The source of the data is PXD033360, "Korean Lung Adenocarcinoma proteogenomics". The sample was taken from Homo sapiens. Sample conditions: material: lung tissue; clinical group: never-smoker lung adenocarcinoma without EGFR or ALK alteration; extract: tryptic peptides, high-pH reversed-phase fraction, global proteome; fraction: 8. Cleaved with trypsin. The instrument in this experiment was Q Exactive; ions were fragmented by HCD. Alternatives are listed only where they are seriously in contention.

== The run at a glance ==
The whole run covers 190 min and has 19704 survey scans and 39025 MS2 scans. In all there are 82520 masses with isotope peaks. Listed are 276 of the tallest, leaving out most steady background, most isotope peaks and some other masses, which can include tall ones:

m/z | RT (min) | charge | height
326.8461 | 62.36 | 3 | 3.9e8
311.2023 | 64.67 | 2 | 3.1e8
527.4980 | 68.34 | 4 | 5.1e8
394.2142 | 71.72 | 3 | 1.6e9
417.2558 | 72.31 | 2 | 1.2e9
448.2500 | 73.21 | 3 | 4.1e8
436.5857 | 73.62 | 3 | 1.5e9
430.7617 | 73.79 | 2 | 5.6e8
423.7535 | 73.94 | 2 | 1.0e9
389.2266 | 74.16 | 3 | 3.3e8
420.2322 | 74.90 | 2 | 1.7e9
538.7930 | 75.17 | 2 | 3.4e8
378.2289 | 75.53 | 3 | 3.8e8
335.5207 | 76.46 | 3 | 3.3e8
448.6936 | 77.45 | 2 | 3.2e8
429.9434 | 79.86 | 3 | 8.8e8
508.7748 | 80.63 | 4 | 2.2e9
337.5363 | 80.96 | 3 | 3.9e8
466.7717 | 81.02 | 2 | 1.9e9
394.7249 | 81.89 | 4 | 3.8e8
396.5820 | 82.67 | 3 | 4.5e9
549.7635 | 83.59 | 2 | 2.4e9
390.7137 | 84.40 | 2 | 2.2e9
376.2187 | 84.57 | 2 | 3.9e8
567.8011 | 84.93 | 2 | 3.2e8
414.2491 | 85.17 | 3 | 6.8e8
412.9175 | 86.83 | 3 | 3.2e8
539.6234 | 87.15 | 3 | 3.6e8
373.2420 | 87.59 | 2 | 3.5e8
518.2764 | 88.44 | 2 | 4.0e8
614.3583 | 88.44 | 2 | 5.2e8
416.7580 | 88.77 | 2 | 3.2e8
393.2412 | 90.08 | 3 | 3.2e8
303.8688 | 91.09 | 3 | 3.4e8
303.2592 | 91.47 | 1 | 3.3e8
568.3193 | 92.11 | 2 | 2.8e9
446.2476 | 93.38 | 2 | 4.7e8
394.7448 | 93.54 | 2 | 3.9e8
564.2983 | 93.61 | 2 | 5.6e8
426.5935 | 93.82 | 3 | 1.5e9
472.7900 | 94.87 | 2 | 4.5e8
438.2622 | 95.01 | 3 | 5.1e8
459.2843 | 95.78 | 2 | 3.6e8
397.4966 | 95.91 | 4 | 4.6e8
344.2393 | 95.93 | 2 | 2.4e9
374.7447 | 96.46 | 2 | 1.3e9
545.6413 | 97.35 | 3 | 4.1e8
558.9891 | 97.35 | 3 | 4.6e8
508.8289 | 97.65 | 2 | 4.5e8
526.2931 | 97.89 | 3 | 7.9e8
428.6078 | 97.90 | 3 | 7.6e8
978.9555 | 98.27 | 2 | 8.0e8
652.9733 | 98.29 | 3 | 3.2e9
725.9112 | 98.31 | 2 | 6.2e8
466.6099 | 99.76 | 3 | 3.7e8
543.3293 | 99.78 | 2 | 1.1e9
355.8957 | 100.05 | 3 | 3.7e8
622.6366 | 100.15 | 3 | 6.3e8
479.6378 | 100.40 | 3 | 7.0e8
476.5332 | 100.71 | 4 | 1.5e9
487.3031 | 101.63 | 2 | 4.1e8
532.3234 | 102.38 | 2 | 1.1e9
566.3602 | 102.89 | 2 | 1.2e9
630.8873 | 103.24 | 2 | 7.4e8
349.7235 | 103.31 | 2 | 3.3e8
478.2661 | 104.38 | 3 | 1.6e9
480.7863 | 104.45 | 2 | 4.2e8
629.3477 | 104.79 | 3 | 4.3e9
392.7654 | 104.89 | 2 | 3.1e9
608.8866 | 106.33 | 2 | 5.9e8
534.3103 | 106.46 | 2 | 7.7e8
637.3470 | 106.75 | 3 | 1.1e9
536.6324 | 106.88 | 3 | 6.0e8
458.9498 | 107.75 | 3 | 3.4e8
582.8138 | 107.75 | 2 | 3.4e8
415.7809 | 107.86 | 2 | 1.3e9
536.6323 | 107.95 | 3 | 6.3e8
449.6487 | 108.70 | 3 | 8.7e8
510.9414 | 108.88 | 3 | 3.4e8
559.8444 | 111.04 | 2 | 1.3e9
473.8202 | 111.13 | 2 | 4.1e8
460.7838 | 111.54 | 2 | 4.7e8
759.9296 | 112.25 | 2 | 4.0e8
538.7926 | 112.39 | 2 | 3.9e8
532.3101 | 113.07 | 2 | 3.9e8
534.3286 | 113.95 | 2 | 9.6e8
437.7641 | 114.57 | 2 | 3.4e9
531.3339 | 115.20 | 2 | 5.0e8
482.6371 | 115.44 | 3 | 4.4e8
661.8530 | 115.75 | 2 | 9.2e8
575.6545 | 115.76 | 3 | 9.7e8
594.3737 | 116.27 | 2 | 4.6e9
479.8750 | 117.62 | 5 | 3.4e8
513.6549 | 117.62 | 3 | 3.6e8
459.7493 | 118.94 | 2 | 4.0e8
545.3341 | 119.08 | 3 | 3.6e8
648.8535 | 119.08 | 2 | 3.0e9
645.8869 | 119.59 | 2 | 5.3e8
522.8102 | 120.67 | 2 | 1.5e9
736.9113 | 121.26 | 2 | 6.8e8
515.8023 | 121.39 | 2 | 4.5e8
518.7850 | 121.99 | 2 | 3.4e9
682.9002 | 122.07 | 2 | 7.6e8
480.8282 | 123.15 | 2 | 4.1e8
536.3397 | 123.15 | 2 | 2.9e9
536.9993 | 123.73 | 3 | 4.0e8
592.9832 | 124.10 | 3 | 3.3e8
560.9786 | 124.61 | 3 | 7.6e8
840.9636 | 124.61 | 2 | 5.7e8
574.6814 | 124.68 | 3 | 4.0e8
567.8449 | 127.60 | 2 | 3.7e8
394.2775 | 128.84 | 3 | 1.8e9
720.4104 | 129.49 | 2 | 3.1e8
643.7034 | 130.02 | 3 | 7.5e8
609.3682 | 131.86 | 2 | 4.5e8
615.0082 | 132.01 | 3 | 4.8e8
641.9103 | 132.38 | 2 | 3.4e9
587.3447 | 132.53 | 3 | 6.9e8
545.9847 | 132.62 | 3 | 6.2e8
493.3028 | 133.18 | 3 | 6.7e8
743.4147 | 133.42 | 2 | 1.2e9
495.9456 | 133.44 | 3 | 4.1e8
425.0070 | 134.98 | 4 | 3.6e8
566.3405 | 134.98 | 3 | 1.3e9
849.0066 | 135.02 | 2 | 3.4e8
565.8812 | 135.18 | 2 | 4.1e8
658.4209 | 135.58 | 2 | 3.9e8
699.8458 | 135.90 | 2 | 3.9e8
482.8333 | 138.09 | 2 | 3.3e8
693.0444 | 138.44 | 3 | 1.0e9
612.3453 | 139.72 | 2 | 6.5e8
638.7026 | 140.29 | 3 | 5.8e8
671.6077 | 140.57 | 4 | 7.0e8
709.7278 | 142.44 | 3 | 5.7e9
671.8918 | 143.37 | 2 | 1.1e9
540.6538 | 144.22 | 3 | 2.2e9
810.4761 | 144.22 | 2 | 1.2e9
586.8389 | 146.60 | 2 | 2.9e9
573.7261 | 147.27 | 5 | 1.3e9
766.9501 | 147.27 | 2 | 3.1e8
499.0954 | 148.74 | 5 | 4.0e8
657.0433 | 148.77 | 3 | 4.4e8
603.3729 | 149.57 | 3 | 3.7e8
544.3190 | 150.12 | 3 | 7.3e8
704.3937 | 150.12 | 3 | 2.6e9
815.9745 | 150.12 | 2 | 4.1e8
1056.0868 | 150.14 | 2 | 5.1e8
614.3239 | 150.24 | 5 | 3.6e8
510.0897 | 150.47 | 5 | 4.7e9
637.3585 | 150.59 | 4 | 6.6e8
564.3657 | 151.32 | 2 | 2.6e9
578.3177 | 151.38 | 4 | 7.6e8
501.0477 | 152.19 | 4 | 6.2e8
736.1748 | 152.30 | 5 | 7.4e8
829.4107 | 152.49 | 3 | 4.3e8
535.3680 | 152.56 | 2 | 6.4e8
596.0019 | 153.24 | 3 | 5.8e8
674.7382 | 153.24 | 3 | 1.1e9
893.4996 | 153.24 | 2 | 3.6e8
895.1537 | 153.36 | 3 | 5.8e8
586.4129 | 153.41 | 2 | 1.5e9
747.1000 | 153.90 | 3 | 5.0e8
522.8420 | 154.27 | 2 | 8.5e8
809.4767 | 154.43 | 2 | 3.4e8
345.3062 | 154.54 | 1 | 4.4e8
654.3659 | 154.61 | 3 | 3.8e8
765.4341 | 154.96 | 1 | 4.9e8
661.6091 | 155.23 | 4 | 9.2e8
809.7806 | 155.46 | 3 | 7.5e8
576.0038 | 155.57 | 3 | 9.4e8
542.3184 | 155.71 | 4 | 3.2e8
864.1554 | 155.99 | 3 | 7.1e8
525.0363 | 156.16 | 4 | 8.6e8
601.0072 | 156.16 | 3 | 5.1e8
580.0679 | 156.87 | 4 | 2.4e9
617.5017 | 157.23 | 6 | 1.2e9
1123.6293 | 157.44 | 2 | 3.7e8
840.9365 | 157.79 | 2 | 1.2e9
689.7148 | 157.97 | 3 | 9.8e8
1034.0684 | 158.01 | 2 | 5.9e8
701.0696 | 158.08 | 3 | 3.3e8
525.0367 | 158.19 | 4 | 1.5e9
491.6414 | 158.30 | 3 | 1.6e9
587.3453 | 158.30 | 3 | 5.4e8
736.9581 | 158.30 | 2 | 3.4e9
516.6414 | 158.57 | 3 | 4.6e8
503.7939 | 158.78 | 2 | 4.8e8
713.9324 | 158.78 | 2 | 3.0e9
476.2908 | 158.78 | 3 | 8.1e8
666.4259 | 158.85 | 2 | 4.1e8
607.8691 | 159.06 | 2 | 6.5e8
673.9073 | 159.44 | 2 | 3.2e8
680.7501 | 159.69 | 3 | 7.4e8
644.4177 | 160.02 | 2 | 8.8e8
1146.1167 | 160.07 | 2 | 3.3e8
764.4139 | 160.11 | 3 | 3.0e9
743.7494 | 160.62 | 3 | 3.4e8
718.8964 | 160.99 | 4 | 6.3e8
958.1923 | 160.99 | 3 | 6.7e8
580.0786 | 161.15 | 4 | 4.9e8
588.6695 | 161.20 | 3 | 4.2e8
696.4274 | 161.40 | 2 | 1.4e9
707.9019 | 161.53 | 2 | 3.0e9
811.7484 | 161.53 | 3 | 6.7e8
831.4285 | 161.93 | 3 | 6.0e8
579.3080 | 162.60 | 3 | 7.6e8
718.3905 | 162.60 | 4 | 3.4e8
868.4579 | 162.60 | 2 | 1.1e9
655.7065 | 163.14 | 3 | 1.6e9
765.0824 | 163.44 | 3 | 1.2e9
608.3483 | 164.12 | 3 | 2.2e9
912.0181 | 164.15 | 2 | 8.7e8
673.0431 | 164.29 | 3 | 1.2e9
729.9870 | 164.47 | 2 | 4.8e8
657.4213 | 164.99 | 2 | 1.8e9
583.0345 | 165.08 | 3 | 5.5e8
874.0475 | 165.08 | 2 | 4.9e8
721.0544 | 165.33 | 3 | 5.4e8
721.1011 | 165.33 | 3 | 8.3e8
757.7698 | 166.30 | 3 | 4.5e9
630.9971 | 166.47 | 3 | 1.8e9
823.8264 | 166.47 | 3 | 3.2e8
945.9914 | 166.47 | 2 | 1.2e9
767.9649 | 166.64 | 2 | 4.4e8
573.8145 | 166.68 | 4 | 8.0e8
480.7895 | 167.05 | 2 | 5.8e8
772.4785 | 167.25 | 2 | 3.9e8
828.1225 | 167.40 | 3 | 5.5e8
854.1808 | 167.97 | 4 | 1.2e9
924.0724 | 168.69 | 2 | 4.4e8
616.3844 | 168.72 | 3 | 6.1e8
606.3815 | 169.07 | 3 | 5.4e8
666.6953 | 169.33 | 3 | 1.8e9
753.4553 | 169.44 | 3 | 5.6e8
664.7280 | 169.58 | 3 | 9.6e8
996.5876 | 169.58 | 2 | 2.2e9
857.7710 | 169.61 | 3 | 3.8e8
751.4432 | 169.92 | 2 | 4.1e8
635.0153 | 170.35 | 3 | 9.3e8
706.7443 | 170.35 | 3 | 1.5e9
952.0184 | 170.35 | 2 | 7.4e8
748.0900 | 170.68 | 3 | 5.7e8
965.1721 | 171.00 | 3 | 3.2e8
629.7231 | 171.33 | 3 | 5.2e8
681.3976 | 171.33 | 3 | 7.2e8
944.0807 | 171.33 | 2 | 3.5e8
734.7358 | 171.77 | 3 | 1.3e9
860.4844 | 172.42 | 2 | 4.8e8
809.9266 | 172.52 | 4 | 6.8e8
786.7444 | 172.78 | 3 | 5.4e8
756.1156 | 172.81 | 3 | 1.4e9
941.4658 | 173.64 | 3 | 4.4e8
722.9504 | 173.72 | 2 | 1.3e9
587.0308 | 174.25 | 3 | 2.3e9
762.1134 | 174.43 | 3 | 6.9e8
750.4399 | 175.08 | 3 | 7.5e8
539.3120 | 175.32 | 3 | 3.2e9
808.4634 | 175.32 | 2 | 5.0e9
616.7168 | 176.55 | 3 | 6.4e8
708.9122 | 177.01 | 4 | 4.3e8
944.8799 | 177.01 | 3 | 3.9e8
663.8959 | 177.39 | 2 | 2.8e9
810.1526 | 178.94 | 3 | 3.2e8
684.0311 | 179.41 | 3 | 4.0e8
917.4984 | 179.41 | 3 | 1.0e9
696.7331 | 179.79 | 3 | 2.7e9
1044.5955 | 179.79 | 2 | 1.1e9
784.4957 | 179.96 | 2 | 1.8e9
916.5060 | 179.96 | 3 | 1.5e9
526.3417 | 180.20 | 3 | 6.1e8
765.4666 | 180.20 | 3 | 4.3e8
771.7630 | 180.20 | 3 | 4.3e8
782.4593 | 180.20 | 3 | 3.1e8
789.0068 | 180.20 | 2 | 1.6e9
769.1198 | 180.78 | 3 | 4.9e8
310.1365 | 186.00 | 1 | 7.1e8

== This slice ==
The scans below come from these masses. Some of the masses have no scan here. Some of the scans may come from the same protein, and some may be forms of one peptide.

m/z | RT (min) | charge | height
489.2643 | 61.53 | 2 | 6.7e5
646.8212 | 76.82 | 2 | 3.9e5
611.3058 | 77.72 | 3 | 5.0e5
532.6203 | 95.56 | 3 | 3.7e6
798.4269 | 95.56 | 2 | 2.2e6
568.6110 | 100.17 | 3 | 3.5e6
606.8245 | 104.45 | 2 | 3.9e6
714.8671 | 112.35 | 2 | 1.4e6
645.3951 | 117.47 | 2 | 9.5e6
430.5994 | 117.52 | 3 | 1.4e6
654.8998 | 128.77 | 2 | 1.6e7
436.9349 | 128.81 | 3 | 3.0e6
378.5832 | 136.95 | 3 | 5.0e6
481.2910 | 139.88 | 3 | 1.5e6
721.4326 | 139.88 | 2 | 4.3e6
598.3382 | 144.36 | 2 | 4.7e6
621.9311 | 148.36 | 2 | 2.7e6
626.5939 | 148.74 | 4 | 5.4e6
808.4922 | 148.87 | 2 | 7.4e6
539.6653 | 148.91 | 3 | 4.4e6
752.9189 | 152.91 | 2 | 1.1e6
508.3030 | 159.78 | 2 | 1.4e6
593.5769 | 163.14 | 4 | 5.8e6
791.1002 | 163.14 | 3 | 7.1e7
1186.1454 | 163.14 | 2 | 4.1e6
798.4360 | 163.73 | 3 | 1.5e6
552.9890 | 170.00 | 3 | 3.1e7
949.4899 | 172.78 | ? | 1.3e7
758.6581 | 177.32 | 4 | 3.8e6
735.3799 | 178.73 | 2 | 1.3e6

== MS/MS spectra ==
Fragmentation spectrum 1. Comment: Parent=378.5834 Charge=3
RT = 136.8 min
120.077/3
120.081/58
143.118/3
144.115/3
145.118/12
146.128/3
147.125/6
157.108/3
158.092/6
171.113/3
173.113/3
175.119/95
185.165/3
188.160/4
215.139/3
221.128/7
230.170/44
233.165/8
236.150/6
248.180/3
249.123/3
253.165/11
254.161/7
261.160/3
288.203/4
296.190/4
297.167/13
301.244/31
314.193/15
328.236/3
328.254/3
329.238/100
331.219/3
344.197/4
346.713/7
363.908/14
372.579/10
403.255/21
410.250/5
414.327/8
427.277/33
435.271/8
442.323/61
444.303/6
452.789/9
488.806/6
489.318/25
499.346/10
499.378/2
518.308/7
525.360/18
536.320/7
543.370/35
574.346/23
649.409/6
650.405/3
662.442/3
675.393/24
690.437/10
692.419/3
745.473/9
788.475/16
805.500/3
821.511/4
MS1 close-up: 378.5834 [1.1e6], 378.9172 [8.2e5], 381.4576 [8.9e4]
Assigned peaks: imm(F) (120.08), y1-18 (157.11), y1-17 (158.09), y1 (175.12), int(LT) (215.14), int(TF-28) (221.13), cleaved tag (230.17), int(FL-28) (233.17), int(TF) (249.12), int(FL) (261.16), y4^2 (296.19), a1 (301.24), y2-17 (314.19), b1 (329.24), y2 (331.22), y5^2 (346.71), precursor-18^3 (372.58), y6^2 (403.26), a2 (414.33), y3-17 (427.28), b2 (442.32), y3 (444.30), int(TFLR) (518.31), b3-18 (525.36), b3 (543.37), y4-17 (574.35), a4 (662.44), y5-17 (675.39), b4 (690.44), y5 (692.42), y6-17 (788.48), y6 (805.50)
Match: [TMT6plex]-VLTFLRR, probability 0.99

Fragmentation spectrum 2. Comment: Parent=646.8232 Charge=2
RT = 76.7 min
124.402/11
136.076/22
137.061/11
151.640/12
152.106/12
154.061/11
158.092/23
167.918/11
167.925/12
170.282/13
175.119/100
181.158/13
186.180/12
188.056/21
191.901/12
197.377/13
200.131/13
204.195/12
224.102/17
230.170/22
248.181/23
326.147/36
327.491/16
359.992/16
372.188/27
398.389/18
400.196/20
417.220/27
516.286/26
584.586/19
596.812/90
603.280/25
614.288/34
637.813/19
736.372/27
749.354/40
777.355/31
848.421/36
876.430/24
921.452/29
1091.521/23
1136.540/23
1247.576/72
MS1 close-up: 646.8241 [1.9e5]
Assigned peaks: nothing assigned
Match: no peptide assigned

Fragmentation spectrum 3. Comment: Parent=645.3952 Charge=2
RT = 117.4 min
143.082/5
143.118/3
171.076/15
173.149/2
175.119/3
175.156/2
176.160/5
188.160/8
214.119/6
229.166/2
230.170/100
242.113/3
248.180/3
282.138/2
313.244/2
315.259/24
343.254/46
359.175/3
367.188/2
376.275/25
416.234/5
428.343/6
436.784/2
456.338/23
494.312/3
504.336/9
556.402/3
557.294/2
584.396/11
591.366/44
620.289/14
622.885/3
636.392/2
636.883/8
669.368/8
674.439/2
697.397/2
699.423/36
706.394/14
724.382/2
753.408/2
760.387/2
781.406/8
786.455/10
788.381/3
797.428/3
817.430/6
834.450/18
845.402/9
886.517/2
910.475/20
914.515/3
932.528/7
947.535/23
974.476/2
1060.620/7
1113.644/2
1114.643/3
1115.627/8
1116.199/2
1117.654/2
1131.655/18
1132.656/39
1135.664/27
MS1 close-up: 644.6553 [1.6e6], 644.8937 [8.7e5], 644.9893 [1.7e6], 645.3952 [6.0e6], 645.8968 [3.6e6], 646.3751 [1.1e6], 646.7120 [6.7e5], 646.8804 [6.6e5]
Assigned peaks: cleaved tag (230.17), a1 (315.26), b1 (343.25), y1 (376.28), a2 (428.34), b2 (456.34), y2 (504.34), a3 (556.40), b3 (584.40), y3 (591.37), precursor-18^2 (636.39), precursor-17^2 (636.88), b4 (699.42), y4 (706.39), b5 (786.46), y5-17 (817.43), y5 (834.45), a6 (886.52), b6 (914.52), y6 (947.54)
Match: [TMT6plex]-LLQDSQK[TMT6plex], probability 0.99

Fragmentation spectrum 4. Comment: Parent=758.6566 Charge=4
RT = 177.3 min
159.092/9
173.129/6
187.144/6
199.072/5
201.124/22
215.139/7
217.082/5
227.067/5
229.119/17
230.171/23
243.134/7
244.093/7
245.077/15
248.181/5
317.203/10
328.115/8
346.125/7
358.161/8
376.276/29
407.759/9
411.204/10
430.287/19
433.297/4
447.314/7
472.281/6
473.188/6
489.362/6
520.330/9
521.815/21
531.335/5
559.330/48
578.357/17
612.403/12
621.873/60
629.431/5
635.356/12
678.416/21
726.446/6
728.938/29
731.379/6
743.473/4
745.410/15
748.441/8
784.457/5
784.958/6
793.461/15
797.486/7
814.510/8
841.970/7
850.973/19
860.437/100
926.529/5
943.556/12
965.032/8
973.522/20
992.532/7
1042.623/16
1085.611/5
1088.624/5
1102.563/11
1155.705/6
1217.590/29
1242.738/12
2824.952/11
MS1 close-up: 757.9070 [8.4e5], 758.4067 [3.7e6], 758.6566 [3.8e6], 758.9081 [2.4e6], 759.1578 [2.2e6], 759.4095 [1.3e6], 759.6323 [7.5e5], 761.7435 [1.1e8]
Assigned peaks: imm(W) (159.09), int(IS-28) (173.13), int(TI-28) (187.14), int(IS) (201.12), int(TI) (215.14), int(ED-28) (217.08), int(ED-18) (227.07), int(DL) (229.12), cleaved tag (230.17), int(IE) (243.13), int(ED) (245.08), b1 (317.20), int(DET-18) (328.12), int(DET) (346.13), int(DLE) (358.16), y1 (376.28), y5^2 (407.76), b2 (430.29), y6^2 (472.28), int(DLED) (473.19), y7^2 (521.82), a3 (531.34), b3 (559.33), y8^2 (578.36), y3-17 (612.40), y9^2 (621.87), y3 (629.43), y10^2 (678.42), y4-17 (726.45), y11^2 (728.94), y4 (743.47), b4 (745.41), y12-18^2 (784.46), y12-18^2 iso1 (784.96), y12^2 (793.46), y5-17 (797.49), y5 (814.51), y13-18^2 (841.97), y13^2 (850.97), b5 (860.44), y6-17 (926.53), y6 (943.56), y15^2 (965.03), b6 (973.52), y7 (1042.62), b7 (1102.56), y8 (1155.71), b8 (1217.59), y9 (1242.74)
Match: [TMT6plex]-SIEWDLEDLDETISIVEANPRK[TMT6plex] with an M+1 precursor, probability 0.99

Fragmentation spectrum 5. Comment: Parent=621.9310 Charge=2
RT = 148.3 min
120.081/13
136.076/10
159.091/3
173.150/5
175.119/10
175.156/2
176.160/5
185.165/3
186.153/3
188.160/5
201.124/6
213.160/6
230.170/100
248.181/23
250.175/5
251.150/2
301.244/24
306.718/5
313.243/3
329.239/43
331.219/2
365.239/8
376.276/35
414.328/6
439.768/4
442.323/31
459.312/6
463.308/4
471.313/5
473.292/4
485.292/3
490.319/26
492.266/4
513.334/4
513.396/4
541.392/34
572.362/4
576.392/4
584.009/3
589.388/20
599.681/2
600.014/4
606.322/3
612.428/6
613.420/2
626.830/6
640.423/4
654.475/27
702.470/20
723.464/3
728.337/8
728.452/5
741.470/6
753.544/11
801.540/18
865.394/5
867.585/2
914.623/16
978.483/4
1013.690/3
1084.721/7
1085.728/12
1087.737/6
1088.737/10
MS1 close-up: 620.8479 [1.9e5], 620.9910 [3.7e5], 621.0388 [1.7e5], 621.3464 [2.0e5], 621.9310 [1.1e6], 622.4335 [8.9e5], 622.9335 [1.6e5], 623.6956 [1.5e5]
Assigned peaks: int(IV-28) (185.17), int(IV) (213.16), cleaved tag (230.17), a1 (301.24), b1 (329.24), y1 (376.28), a2 (414.33), b2 (442.32), y2-17 (473.29), y2 (490.32), a3 (513.40), b3 (541.39), y3-17 (572.36), y3 (589.39), precursor-17^2 (613.42), b4 (654.48), y4 (702.47), b5 (753.54), y5 (801.54), b6 (867.59), y6 (914.62)
Match: [TMT6plex]-VIVLVNK[TMT6plex], probability 0.99

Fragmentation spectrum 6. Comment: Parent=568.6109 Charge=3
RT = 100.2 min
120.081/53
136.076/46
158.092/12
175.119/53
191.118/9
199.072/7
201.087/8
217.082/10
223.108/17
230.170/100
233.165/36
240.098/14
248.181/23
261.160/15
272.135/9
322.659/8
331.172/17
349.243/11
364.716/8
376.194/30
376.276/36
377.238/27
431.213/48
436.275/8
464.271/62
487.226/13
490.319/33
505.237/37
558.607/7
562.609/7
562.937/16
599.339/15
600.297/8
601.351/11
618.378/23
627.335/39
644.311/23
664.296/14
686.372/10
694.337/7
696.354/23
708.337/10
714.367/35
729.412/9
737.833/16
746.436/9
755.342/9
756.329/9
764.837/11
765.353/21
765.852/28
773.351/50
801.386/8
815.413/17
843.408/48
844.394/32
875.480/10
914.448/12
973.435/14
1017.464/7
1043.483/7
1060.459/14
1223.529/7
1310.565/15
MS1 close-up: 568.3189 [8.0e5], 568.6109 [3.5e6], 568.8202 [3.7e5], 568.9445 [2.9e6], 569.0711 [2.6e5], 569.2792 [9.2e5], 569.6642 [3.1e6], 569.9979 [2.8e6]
Assigned peaks: imm(F) (120.08), imm(Y) (136.08), y1-17 (158.09), y1 (175.12), int(SE-18) (199.07), int(EA) (201.09), int(SE) (217.08), cleaved tag (230.17), y2-17 (272.14), y5-17^2 (322.66), y5^2 (331.17), a1 (349.24), y3 (376.19), b1 (377.24), y7^2 (431.21), a2 (436.28), b2 (464.27), y4-18 (487.23), y4 (505.24), precursor-18^3 (562.61), precursor-17^3 (562.94), a3 (599.34), b8^2 (600.30), b3 (627.34), y5-17 (644.31), y11^2 (664.30), a4 (686.37), b4-18 (696.35), b10^2 (708.34), b4 (714.37), b11^2 (765.35), b11^2 iso1 (765.85), y6-17 (773.35), a5 (815.41), b5 (843.41), y7-17 (844.39), b6 (914.45), y8-17 (973.44), b7 (1043.48), y9-17 (1060.46), y10-17 (1223.53), y11-17 (1310.57)
Match: [TMT6plex]-FSYSEAERESNR, probability 0.99

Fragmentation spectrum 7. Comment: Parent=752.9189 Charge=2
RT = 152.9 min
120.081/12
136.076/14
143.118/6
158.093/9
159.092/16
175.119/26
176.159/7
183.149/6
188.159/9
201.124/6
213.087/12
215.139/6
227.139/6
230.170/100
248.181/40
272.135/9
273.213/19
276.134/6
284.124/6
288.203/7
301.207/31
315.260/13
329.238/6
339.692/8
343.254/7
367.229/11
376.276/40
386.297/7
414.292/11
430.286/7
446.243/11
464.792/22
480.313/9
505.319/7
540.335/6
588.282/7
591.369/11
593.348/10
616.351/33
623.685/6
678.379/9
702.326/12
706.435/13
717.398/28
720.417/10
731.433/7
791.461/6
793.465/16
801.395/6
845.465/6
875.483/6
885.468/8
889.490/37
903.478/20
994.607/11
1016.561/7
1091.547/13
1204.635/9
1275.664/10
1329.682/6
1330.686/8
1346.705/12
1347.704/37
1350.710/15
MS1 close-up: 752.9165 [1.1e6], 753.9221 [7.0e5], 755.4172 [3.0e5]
Assigned peaks: y1-17 (158.09), imm(W) (159.09), y1 (175.12), cleaved tag (230.17), y2-17 (272.14), a1 (273.21), b1 (301.21), a2 (386.30), b2 (414.29), b4 (616.35), b5 (717.40), a6 (875.48), b6-18 (885.47), y7 (889.49), b6 (903.48), b7 (1016.56), y9 (1091.55), y10 (1204.64)
Match: [TMT6plex]-AISDTWLTVNR, probability 0.99

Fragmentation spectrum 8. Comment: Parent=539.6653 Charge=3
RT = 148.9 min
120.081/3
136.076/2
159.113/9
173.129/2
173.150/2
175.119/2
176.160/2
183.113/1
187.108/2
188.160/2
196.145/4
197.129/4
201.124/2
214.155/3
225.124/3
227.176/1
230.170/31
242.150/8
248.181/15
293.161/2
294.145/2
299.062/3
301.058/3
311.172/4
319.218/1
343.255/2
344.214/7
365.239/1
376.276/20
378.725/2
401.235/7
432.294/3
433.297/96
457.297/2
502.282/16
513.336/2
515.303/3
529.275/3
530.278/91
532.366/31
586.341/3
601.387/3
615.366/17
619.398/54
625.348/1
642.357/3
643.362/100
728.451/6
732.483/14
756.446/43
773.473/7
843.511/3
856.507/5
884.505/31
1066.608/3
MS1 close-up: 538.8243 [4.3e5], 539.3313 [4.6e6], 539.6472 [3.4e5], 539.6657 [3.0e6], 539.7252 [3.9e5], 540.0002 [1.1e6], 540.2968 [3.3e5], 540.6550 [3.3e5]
Assigned peaks: int(SV-28) (159.11), int(IS-28) (173.13), int(IS-18) (183.11), int(SV) (187.11), int(IS) (201.12), int(LQ-28) (214.16), int(IL) (227.18), cleaved tag (230.17), int(LQ) (242.15), b1 (344.21), y1 (376.28), b2 (401.24), y2 (433.30), a3 (502.28), b3 (530.28), y3 (532.37), y4-18 (601.39), a4 (615.37), y4 (619.40), b4-18 (625.35), b4 (643.36), a5 (728.45), y5 (732.48), b5 (756.45), y6-17 (843.51), a6 (856.51), b6 (884.51), b8-18 (1066.61)
Match: [TMT6plex]-NGEILQISVGK[TMT6plex] with an M+1 precursor, probability 0.99

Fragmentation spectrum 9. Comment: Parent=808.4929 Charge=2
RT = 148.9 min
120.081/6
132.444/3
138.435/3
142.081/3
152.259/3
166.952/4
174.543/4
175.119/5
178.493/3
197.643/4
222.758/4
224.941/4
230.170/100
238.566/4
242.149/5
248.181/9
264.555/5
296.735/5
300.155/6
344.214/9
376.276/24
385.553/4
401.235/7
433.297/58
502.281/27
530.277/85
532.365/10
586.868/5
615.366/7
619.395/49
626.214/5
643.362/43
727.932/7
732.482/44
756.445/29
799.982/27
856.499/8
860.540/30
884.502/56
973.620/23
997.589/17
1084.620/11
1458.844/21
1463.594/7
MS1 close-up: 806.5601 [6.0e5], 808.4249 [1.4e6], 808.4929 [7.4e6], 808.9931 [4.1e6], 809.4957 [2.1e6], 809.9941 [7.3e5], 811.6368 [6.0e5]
Assigned peaks: cleaved tag (230.17), int(LQ) (242.15), int(GEI) (300.16), b1 (344.21), y1 (376.28), b2 (401.24), y2 (433.30), a3 (502.28), b3 (530.28), y3 (532.37), a4 (615.37), y4 (619.40), b4 (643.36), y5 (732.48), b5 (756.45), precursor-17^2 (799.98), y6 (860.54), b6 (884.50), y7 (973.62), b7 (997.59), b8 (1084.62)
Match: [TMT6plex]-NGEILQISVGK[TMT6plex], probability 0.99

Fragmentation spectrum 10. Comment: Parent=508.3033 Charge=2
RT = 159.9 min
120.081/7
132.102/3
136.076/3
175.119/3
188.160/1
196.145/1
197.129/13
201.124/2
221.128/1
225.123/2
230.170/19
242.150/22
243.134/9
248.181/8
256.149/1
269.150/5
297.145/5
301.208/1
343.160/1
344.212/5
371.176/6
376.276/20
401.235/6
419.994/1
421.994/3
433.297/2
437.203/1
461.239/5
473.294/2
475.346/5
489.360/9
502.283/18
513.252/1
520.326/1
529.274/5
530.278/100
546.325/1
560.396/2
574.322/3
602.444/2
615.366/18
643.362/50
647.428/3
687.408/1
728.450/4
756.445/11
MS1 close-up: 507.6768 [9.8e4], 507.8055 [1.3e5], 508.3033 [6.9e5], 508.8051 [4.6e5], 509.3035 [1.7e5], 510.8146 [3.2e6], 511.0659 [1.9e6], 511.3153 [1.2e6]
Against scan 9, the neutral mass is about 600.38 Da lighter. The peaks in common include that scan's b1, b2, b3, b4 and b5. Moved by the same mass: scan 9's y5 to 132.10 (y1 here).
Assigned peaks: y1 (132.10), cleaved tag (230.17), y2-18 (242.15), y2-17 (243.13), b1 (344.21), b2 (401.24), a3 (502.28), b3-17 (513.25), b3 (530.28), y5 (615.37), b4 (643.36), a5 (728.45), b5 (756.45)
Match: [TMT6plex]-NGEILQI, probability 0.98

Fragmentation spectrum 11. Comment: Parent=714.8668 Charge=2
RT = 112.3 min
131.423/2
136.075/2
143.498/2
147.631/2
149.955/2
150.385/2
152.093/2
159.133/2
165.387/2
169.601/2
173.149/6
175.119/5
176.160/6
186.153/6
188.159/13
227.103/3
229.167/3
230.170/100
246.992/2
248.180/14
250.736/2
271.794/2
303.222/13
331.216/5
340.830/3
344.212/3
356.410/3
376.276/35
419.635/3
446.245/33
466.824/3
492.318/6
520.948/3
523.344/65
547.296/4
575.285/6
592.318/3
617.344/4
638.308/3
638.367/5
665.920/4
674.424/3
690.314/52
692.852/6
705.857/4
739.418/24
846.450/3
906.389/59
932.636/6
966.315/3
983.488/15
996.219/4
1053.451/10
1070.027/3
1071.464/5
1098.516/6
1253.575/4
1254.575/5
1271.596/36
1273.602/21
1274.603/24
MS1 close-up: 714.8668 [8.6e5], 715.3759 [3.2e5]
Assigned peaks: cleaved tag (230.17), a1 (303.22), b1 (331.22), y1 (376.28), b2 (446.25), y2 (523.34), a3 (547.30), b3 (575.29), y3 (638.37), b4 (690.31), precursor-18^2 (705.86), y4 (739.42), b6 (906.39), y6 (983.49), b7 (1053.45), y7 (1098.52)
Match: [TMT6plex]-TDEDTDFK[TMT6plex], probability 0.99

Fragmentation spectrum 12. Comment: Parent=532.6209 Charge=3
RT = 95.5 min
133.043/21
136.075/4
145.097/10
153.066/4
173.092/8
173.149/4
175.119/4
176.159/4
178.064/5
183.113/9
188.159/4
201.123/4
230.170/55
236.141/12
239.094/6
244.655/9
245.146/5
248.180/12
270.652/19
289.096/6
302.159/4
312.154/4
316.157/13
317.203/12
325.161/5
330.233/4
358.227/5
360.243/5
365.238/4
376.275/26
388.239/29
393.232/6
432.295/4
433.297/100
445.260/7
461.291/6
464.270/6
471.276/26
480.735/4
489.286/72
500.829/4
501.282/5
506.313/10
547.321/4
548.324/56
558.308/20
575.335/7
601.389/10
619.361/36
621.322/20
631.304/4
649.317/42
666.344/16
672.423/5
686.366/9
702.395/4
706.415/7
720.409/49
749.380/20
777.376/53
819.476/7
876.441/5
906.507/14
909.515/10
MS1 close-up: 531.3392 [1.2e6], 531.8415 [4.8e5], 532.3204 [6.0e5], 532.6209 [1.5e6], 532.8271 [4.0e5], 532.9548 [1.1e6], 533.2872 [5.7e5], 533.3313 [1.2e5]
Assigned peaks: imm(C(cam)) (133.04), int(AT-28) (145.10), int(AT) (173.09), int(VT-18) (183.11), int(VT) (201.12), cleaved tag (230.17), int(C[Carbamidomethyl]Q) (289.10), b1 (317.20), a2 (360.24), y1 (376.28), b2 (388.24), y2 (433.30), a3 (461.29), b3-18 (471.28), b3 (489.29), y3 (548.32), y4 (619.36), a4 (621.32), b4-18 (631.30), b4 (649.32), y5-18 (702.40), y5 (720.41), a5 (749.38), b5 (777.38), y6 (819.48), b6 (876.44)
Match: [TMT6plex]-SATC[Carbamidomethyl]QVTADGK[TMT6plex], probability 0.99

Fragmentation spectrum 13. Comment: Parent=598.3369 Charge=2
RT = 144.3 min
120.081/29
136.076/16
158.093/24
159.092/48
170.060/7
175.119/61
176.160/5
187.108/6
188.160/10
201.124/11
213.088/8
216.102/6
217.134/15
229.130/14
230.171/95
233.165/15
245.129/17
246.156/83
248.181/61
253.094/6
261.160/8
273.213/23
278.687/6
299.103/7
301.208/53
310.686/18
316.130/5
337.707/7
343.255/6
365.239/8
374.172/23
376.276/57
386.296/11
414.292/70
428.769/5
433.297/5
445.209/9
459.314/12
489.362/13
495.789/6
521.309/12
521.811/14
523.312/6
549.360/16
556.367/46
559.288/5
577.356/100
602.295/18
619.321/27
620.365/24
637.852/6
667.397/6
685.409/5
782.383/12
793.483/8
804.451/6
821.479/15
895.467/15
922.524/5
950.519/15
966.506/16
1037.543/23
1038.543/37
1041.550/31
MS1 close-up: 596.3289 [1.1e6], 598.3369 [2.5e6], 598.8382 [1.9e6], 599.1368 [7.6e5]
Assigned peaks: imm(F) (120.08), imm(Y) (136.08), y1-17 (158.09), y1 (175.12), int(PF-28) (217.13), y2-17 (229.13), cleaved tag (230.17), int(PF) (245.13), y2 (246.16), a1 (273.21), b1 (301.21), int(PFE) (374.17), a2 (386.30), b2 (414.29), int(PFEA) (445.21), a3 (549.36), b3 (577.36), y5-17 (602.30), y5 (619.32), y6 (782.38), a5 (793.48), b5 (821.48), y7 (895.47), a6 (922.52), b6 (950.52)
Match: [TMT6plex]-ALYPFEAR, probability 0.99

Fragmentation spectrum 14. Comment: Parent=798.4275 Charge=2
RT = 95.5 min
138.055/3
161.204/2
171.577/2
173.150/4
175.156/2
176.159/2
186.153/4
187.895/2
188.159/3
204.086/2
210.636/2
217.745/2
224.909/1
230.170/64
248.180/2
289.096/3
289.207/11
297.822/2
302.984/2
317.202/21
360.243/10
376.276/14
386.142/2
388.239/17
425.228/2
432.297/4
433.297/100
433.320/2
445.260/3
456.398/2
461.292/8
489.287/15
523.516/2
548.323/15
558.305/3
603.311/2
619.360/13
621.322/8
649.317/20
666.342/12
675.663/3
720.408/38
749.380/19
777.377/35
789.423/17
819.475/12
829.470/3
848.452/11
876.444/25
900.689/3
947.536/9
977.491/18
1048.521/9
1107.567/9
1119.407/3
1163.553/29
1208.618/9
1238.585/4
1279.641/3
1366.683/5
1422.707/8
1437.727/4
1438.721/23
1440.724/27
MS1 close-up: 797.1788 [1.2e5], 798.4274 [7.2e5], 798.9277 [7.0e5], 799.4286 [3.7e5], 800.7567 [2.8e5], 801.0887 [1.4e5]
Same neutral mass as scan 12, in a different charge state and at about the same time. Recurring here: that scan's b5, b6, y1, y2, y3, y4, y5 and y6.
Assigned peaks: cleaved tag (230.17), int(C[Carbamidomethyl]Q) (289.10), a1 (289.21), b1 (317.20), a2 (360.24), y1 (376.28), b2 (388.24), y2 (433.30), a3 (461.29), b3 (489.29), y3 (548.32), y4 (619.36), a4 (621.32), b4 (649.32), y5 (720.41), a5 (749.38), b5 (777.38), precursor-18^2 (789.42), y6 (819.48), a6 (848.45), b6 (876.44), y7 (947.54), b7 (977.49), b8 (1048.52), y8 (1107.57), b9 (1163.55), y9 (1208.62), y10 (1279.64)
Match: [TMT6plex]-SATC[Carbamidomethyl]QVTADGK[TMT6plex], probability 0.99

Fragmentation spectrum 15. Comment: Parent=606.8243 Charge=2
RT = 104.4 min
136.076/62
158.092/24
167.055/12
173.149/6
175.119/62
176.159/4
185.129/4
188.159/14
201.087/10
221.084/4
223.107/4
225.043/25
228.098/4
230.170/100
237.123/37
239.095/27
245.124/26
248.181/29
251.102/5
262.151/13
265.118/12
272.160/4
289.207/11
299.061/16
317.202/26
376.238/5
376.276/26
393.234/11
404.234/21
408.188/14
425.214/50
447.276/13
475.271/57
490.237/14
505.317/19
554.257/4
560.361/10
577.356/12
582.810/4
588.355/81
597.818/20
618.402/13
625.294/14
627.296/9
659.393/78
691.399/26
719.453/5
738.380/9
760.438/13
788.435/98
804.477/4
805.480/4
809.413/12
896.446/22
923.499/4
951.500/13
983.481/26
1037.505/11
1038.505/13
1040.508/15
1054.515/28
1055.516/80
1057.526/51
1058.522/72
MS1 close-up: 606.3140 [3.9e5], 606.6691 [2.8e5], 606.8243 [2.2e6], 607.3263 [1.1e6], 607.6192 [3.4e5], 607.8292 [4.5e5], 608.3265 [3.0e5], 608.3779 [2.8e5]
Assigned peaks: imm(Y) (136.08), y1-17 (158.09), y1 (175.12), int(AL) (185.13), int(AE) (201.09), int(YS-28) (223.11), cleaved tag (230.17), y2-17 (245.12), int(YS) (251.10), y2 (262.15), int(SAL) (272.16), a1 (289.21), b1 (317.20), a2 (376.24), b2 (404.23), y3-17 (408.19), y3 (425.21), a3 (447.28), b3 (475.27), y4 (554.26), a4 (560.36), b4 (588.36), precursor-18^2 (597.82), y5 (625.29), b5 (659.39), y6 (738.38), a6 (760.44), b6 (788.44), y7 (809.41), y8 (896.45), a7 (923.50), b7 (951.50)
Match: [TMT6plex]-SSALAEYSR, probability 0.99

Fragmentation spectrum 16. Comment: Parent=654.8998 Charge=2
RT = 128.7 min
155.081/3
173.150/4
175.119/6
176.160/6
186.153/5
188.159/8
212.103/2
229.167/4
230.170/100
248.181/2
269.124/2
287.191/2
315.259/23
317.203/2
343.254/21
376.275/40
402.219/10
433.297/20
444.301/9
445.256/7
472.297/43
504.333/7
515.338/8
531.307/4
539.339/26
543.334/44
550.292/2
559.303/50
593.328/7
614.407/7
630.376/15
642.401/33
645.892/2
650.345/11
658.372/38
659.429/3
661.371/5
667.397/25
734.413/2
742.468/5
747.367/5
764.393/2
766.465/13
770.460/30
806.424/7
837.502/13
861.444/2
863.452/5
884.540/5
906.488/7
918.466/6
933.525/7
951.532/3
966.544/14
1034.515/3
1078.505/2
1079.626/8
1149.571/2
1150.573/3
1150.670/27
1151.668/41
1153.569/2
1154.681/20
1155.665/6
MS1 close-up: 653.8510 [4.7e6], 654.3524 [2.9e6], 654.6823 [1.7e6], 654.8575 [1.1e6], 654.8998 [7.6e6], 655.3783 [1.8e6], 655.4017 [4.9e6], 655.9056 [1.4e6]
Assigned peaks: cleaved tag (230.17), a1 (315.26), b1 (343.25), y1 (376.28), a2 (444.30), b2 (472.30), a3 (515.34), y2 (539.34), b3 (543.33), a4 (614.41), b4 (642.40), precursor-18^2 (645.89), y3 (667.40), a5 (742.47), y4 (766.47), b5 (770.46), y5 (837.50), b6 (933.53), y6 (966.54)
Match: [TMT6plex]-LEAVQYK[TMT6plex], probability 0.99

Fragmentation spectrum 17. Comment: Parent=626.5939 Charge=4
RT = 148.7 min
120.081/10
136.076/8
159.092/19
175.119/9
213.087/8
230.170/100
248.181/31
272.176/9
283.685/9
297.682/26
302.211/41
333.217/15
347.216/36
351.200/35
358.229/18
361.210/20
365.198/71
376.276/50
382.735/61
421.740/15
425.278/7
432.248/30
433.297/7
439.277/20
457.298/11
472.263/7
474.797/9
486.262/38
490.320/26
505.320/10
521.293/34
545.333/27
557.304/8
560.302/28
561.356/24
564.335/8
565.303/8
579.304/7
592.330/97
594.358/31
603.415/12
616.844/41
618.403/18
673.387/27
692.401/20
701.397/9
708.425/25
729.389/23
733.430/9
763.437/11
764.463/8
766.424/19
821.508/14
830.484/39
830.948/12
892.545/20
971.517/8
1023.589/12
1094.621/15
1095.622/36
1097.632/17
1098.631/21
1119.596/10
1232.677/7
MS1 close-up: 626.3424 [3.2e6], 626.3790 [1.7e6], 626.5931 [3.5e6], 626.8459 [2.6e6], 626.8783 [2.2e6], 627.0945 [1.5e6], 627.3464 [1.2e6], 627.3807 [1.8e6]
Assigned peaks: imm(Y) (136.08), imm(W) (159.09), cleaved tag (230.17), y3^2 (302.21), b1 (358.23), b4^2 (365.20), y1 (376.28), b5^2 (421.74), b6^2 (486.26), b2 (521.29), y8^2 (560.30), a3 (564.34), b7^2 (579.30), b3 (592.33), y3 (603.42), y9^2 (616.84), y10^2 (673.39), a4 (701.40), b4 (729.39), y11^2 (766.42), y12^2 (830.95), b6 (971.52), y8 (1119.60), y9 (1232.68)
Match: [TMT6plex]-QYAHLEWLLGNTEDARK[TMT6plex] with an M+1 precursor, probability 0.99

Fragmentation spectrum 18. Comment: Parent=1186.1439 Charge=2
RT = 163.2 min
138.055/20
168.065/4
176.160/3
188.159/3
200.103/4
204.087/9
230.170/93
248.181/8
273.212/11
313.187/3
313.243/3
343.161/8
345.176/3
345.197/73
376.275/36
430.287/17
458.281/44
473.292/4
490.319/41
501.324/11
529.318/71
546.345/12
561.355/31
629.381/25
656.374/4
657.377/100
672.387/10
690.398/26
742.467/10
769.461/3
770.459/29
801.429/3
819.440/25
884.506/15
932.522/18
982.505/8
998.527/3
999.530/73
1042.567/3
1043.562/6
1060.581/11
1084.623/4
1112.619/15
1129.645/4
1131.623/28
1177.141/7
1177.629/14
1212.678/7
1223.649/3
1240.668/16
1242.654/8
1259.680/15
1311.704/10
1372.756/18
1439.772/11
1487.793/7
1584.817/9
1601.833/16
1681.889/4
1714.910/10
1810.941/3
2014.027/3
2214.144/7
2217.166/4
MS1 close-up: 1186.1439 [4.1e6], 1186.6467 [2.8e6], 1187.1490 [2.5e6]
Assigned peaks: int(AQ) (200.10), cleaved tag (230.17), int(LAQ) (313.19), int(IND) (343.16), b1 (345.20), y1 (376.28), a2 (430.29), b2 (458.28), y2-17 (473.29), y2 (490.32), a3 (501.32), b3 (529.32), y3 (561.36), a4 (629.38), b4 (657.38), y4-18 (672.39), y4 (690.40), a5 (742.47), b5 (770.46), y12^2 (801.43), y5 (819.44), b6 (884.51), y6 (932.52), b7-17 (982.51), b7 (999.53), y7-18 (1042.57), y7-17 (1043.56), y7 (1060.58), a8 (1084.62), b8 (1112.62), y8 (1131.62), precursor-18^2 (1177.14), precursor-17^2 (1177.63), a9 (1212.68), b9-17 (1223.65), b9 (1240.67), y9-17 (1242.65), y9 (1259.68), b10 (1311.70), y10 (1372.76), b11 (1439.77), y11 (1487.79), y12-17 (1584.82), y12 (1601.83), b13 (1681.89), y13 (1714.91), b14 (1810.94)
Match: [TMT6plex]-DLAQINDLQAQLEEANK[TMT6plex], probability 0.99

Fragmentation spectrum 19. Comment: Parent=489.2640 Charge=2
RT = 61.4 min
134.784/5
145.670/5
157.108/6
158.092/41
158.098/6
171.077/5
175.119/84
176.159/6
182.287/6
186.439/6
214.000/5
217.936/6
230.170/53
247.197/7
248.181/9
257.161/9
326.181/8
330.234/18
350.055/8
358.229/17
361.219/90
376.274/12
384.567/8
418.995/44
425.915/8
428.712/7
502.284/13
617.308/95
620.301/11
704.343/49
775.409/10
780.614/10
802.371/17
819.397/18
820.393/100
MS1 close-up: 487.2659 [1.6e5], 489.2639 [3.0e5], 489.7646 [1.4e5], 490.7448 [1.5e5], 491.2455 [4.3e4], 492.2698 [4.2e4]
Assigned peaks: y1-18 (157.11), y1-17 (158.09), y1 (175.12), cleaved tag (230.17), y2-17 (257.16), a1 (330.23), b1 (358.23), y3 (361.22), b3 (502.28), b4 (617.31), y6 (620.30), b5 (704.34)
Match: [TMT6plex]-QSGDSVR, probability 0.95

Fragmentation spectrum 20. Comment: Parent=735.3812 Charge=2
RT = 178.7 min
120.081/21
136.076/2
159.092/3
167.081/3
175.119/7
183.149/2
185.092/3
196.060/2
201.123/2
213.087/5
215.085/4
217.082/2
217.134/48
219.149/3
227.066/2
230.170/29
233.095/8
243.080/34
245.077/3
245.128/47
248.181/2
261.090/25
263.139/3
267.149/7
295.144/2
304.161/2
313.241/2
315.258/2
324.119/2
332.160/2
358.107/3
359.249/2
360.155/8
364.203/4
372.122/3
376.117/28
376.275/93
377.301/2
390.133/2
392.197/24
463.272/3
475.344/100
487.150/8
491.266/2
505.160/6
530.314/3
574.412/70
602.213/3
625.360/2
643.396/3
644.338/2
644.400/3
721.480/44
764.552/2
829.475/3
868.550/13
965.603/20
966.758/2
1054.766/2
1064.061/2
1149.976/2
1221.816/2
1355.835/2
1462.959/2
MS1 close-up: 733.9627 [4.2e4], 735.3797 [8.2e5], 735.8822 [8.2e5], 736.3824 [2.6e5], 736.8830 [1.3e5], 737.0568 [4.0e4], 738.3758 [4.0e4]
Assigned peaks: imm(F) (120.08), int(DP-28) (185.09), int(DP) (213.09), int(ED-28) (217.08), int(PF-28) (217.13), int(ED-18) (227.07), cleaved tag (230.17), a2 (233.10), b2-18 (243.08), int(ED) (245.08), int(PF) (245.13), b2 (261.09), int(FF-28) (267.15), int(FF) (295.14), int(MED-18) (358.11), y1-17 (359.25), int(DPF) (360.16), b3-18 (372.12), int(MED) (376.12), y1 (376.28), b3 (390.13), int(PFF) (392.20), y2 (475.34), b4-18 (487.15), int(PFFV) (491.27), b4 (505.16), y3 (574.41), b5 (602.21), y4 (721.48), y5 (868.55), y6 (965.60)
Match: [Acetyl]-SMEDPFFVVK[TMT6plex], probability 0.99

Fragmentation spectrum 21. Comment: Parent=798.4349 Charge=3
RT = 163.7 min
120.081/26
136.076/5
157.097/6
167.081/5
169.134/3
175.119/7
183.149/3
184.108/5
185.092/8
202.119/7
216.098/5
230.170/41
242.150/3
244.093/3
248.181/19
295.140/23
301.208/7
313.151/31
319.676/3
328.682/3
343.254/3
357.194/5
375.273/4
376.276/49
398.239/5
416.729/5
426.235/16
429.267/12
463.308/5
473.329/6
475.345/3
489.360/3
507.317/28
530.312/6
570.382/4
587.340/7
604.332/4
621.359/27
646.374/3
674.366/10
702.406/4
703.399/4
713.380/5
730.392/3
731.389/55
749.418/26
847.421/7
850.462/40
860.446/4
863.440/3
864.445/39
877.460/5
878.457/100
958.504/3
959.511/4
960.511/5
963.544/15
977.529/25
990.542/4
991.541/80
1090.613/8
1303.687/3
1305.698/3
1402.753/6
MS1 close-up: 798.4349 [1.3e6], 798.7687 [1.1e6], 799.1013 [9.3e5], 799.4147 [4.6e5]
Assigned peaks: imm(F) (120.08), int(PS-28) (157.10), int(PS-18) (167.08), int(PS) (185.09), int(SQ) (216.10), cleaved tag (230.17), int(QL) (242.15), int(DQ) (244.09), int(PSQ-18) (295.14), b1 (301.21), int(PSQ) (313.15), y1 (376.28), int(LPSQ) (426.24), b2 (429.27), y2 (507.32), b3 (530.31), b4 (587.34), y3-17 (604.33), y3 (621.36), a5 (646.37), b5 (674.37), b6-18 (713.38), b6 (731.39), y4 (749.42), y5-17 (847.42), a7 (850.46), b7-18 (860.45), y5 (864.45), b7 (878.46), y6-18 (959.51), y6-17 (960.51), a8 (963.54), y6 (977.53), b8 (991.54), y7 (1090.61), b11 (1303.69), y9 (1305.70), y10 (1402.75)
Match: [TMT6plex]-AQTGSGFLPSQLLDQNMK[TMT6plex], probability 0.99

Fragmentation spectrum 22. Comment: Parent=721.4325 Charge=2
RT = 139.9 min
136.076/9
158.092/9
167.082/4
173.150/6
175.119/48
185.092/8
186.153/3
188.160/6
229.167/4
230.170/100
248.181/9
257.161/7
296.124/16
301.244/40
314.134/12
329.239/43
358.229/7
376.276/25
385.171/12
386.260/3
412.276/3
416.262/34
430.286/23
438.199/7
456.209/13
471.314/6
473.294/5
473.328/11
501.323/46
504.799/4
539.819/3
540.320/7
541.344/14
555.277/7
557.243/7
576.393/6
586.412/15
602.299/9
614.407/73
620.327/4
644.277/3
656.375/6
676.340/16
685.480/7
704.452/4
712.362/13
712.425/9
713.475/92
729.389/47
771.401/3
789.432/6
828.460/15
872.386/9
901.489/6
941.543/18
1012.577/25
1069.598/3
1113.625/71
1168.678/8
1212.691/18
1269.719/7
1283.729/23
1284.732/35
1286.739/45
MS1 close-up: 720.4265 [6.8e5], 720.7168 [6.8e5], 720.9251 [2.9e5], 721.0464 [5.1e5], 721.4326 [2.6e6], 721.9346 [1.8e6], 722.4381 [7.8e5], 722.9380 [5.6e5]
Assigned peaks: y1-17 (158.09), int(PS-18) (167.08), y1 (175.12), int(PS) (185.09), cleaved tag (230.17), y2-17 (257.16), int(PSE-18) (296.12), a1 (301.24), int(PSE) (314.13), b1 (329.24), int(PSEA) (385.17), b2-18 (412.28), y4 (416.26), b2 (430.29), int(PSEAA) (456.21), a3 (473.33), b3 (501.32), int(PSEAAV) (555.28), a4 (586.41), b4 (614.41), a5 (685.48), y7-17 (712.36), precursor-18^2 (712.43), b5 (713.48), y7 (729.39), y8 (828.46), y9 (941.54), y10 (1012.58), y11 (1113.63), b10 (1168.68)
Match: [TMT6plex]-VTALVPSEAAVR, probability 0.99

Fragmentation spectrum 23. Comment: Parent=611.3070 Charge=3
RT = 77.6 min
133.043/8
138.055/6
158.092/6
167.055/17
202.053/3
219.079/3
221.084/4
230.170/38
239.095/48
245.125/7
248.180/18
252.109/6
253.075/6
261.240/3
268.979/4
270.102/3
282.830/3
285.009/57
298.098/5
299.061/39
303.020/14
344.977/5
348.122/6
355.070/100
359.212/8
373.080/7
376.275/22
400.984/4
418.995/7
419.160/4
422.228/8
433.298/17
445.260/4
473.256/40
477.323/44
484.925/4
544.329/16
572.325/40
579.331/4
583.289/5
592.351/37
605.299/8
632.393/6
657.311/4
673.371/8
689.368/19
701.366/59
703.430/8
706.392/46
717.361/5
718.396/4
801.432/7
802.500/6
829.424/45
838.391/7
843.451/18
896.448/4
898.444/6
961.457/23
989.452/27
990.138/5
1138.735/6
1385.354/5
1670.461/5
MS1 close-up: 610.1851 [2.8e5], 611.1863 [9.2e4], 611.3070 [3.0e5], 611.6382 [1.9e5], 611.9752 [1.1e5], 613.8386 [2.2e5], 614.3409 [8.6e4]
Assigned peaks: imm(C(cam)) (133.04), cleaved tag (230.17), int(HN) (252.11), int(C[Carbamidomethyl]H-28) (270.10), int(C[Carbamidomethyl]H) (298.10), b1 (359.21), y1 (376.28), y5^2 (422.23), a2 (445.26), b2 (473.26), y2 (477.32), a3 (544.33), b3 (572.33), y3 (592.35), precursor-18^3 (605.30), a4 (673.37), y4-17 (689.37), b4 (701.37), y4 (706.39), a5 (801.43), b5 (829.42), y5 (843.45), a6 (961.46), b6 (989.45)
Match: [TMT6plex]-ENVEQC[Carbamidomethyl]HNDTK[TMT6plex], probability 0.99

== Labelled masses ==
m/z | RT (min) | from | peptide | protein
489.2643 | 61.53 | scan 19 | [TMT6plex]-QSGDSVR | MYO18A
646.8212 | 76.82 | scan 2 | unlabelled | -
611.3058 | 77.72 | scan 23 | [TMT6plex]-ENVEQC[Carbamidomethyl]HNDTK[TMT6plex] | ARHGAP21
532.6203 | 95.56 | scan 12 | [TMT6plex]-SATC[Carbamidomethyl]QVTADGK[TMT6plex] | STAB1
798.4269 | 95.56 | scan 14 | [TMT6plex]-SATC[Carbamidomethyl]QVTADGK[TMT6plex] | STAB1
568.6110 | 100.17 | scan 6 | [TMT6plex]-FSYSEAERESNR | SLC27A3
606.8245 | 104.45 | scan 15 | [TMT6plex]-SSALAEYSR | SMG9
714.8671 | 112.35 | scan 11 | [TMT6plex]-TDEDTDFK[TMT6plex] | ITSN2
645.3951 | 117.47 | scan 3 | [TMT6plex]-LLQDSQK[TMT6plex] | MYO18A
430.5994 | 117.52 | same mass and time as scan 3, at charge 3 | [TMT6plex]-LLQDSQK[TMT6plex] | MYO18A
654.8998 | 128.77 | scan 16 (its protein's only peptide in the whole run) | [TMT6plex]-LEAVQYK[TMT6plex] | CSTA (rests on one peptide)
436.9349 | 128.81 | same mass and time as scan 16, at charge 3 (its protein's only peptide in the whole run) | [TMT6plex]-LEAVQYK[TMT6plex] | CSTA (rests on one peptide)
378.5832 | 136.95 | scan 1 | [TMT6plex]-VLTFLRR | HSPH1
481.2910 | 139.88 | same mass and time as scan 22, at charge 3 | [TMT6plex]-VTALVPSEAAVR | STAB1
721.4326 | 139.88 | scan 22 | [TMT6plex]-VTALVPSEAAVR | STAB1
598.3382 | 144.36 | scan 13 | [TMT6plex]-ALYPFEAR | ITSN2
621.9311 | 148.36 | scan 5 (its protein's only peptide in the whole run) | [TMT6plex]-VIVLVNK[TMT6plex] | IFIH1 (rests on one peptide)
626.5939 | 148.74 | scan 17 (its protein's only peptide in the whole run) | [TMT6plex]-QYAHLEWLLGNTEDARK[TMT6plex] with an M+1 precursor | NRDE2 (rests on one peptide)
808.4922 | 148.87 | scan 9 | [TMT6plex]-NGEILQISVGK[TMT6plex] | TMX4
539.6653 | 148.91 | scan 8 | [TMT6plex]-NGEILQISVGK[TMT6plex] with an M+1 precursor | TMX4
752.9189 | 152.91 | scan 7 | [TMT6plex]-AISDTWLTVNR | ICA1
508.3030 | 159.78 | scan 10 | [TMT6plex]-NGEILQI | TMX4
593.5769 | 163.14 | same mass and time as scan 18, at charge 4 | [TMT6plex]-DLAQINDLQAQLEEANK[TMT6plex] | MYO18A
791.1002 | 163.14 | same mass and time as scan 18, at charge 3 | [TMT6plex]-DLAQINDLQAQLEEANK[TMT6plex] | MYO18A
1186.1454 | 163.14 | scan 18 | [TMT6plex]-DLAQINDLQAQLEEANK[TMT6plex] | MYO18A
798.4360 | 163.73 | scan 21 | [TMT6plex]-AQTGSGFLPSQLLDQNMK[TMT6plex] | ICA1
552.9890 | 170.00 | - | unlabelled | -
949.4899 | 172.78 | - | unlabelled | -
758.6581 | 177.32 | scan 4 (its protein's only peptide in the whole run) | [TMT6plex]-SIEWDLEDLDETISIVEANPRK[TMT6plex] with an M+1 precursor | STX6 (rests on one peptide)
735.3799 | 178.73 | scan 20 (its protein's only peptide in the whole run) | [Acetyl]-SMEDPFFVVK[TMT6plex] | STX6 (rests on one peptide)

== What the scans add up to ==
- Scans 3, 18 and 19: 3 peptides of Unconventional myosin-XVIIIa (MYO18A, Q92614). These scans cover residues 298-304, 961-967 and 1772-1788 of its 2054 residues.
- Scans 4 and 20: 2 peptides of Syntaxin-6 (STX6, O43752). These scans cover residues 2-11 and 56-77 of its 255 residues.
- Scans 7 and 21: 2 peptides of Islet cell autoantigen 1 (ICA1, Q05084). These scans cover residues 148-158 and 419-436 of its 483 residues.
- Scans 8, 9 and 10: 2 peptides of Thioredoxin-related transmembrane protein 4 (TMX4, Q9H1E5). These scans cover residues 80-90 of its 349 residues.
- Scans 11 and 13: 2 peptides of Intersectin-2 (ITSN2, Q9NZM3). These scans cover residues 764-771 and 1319-1326 of its 1697 residues.
- Scans 12, 14 and 22: 2 peptides of Stabilin-1 (STAB1, Q9NY15). These scans cover residues 329-339 and 1021-1032 of its 2570 residues.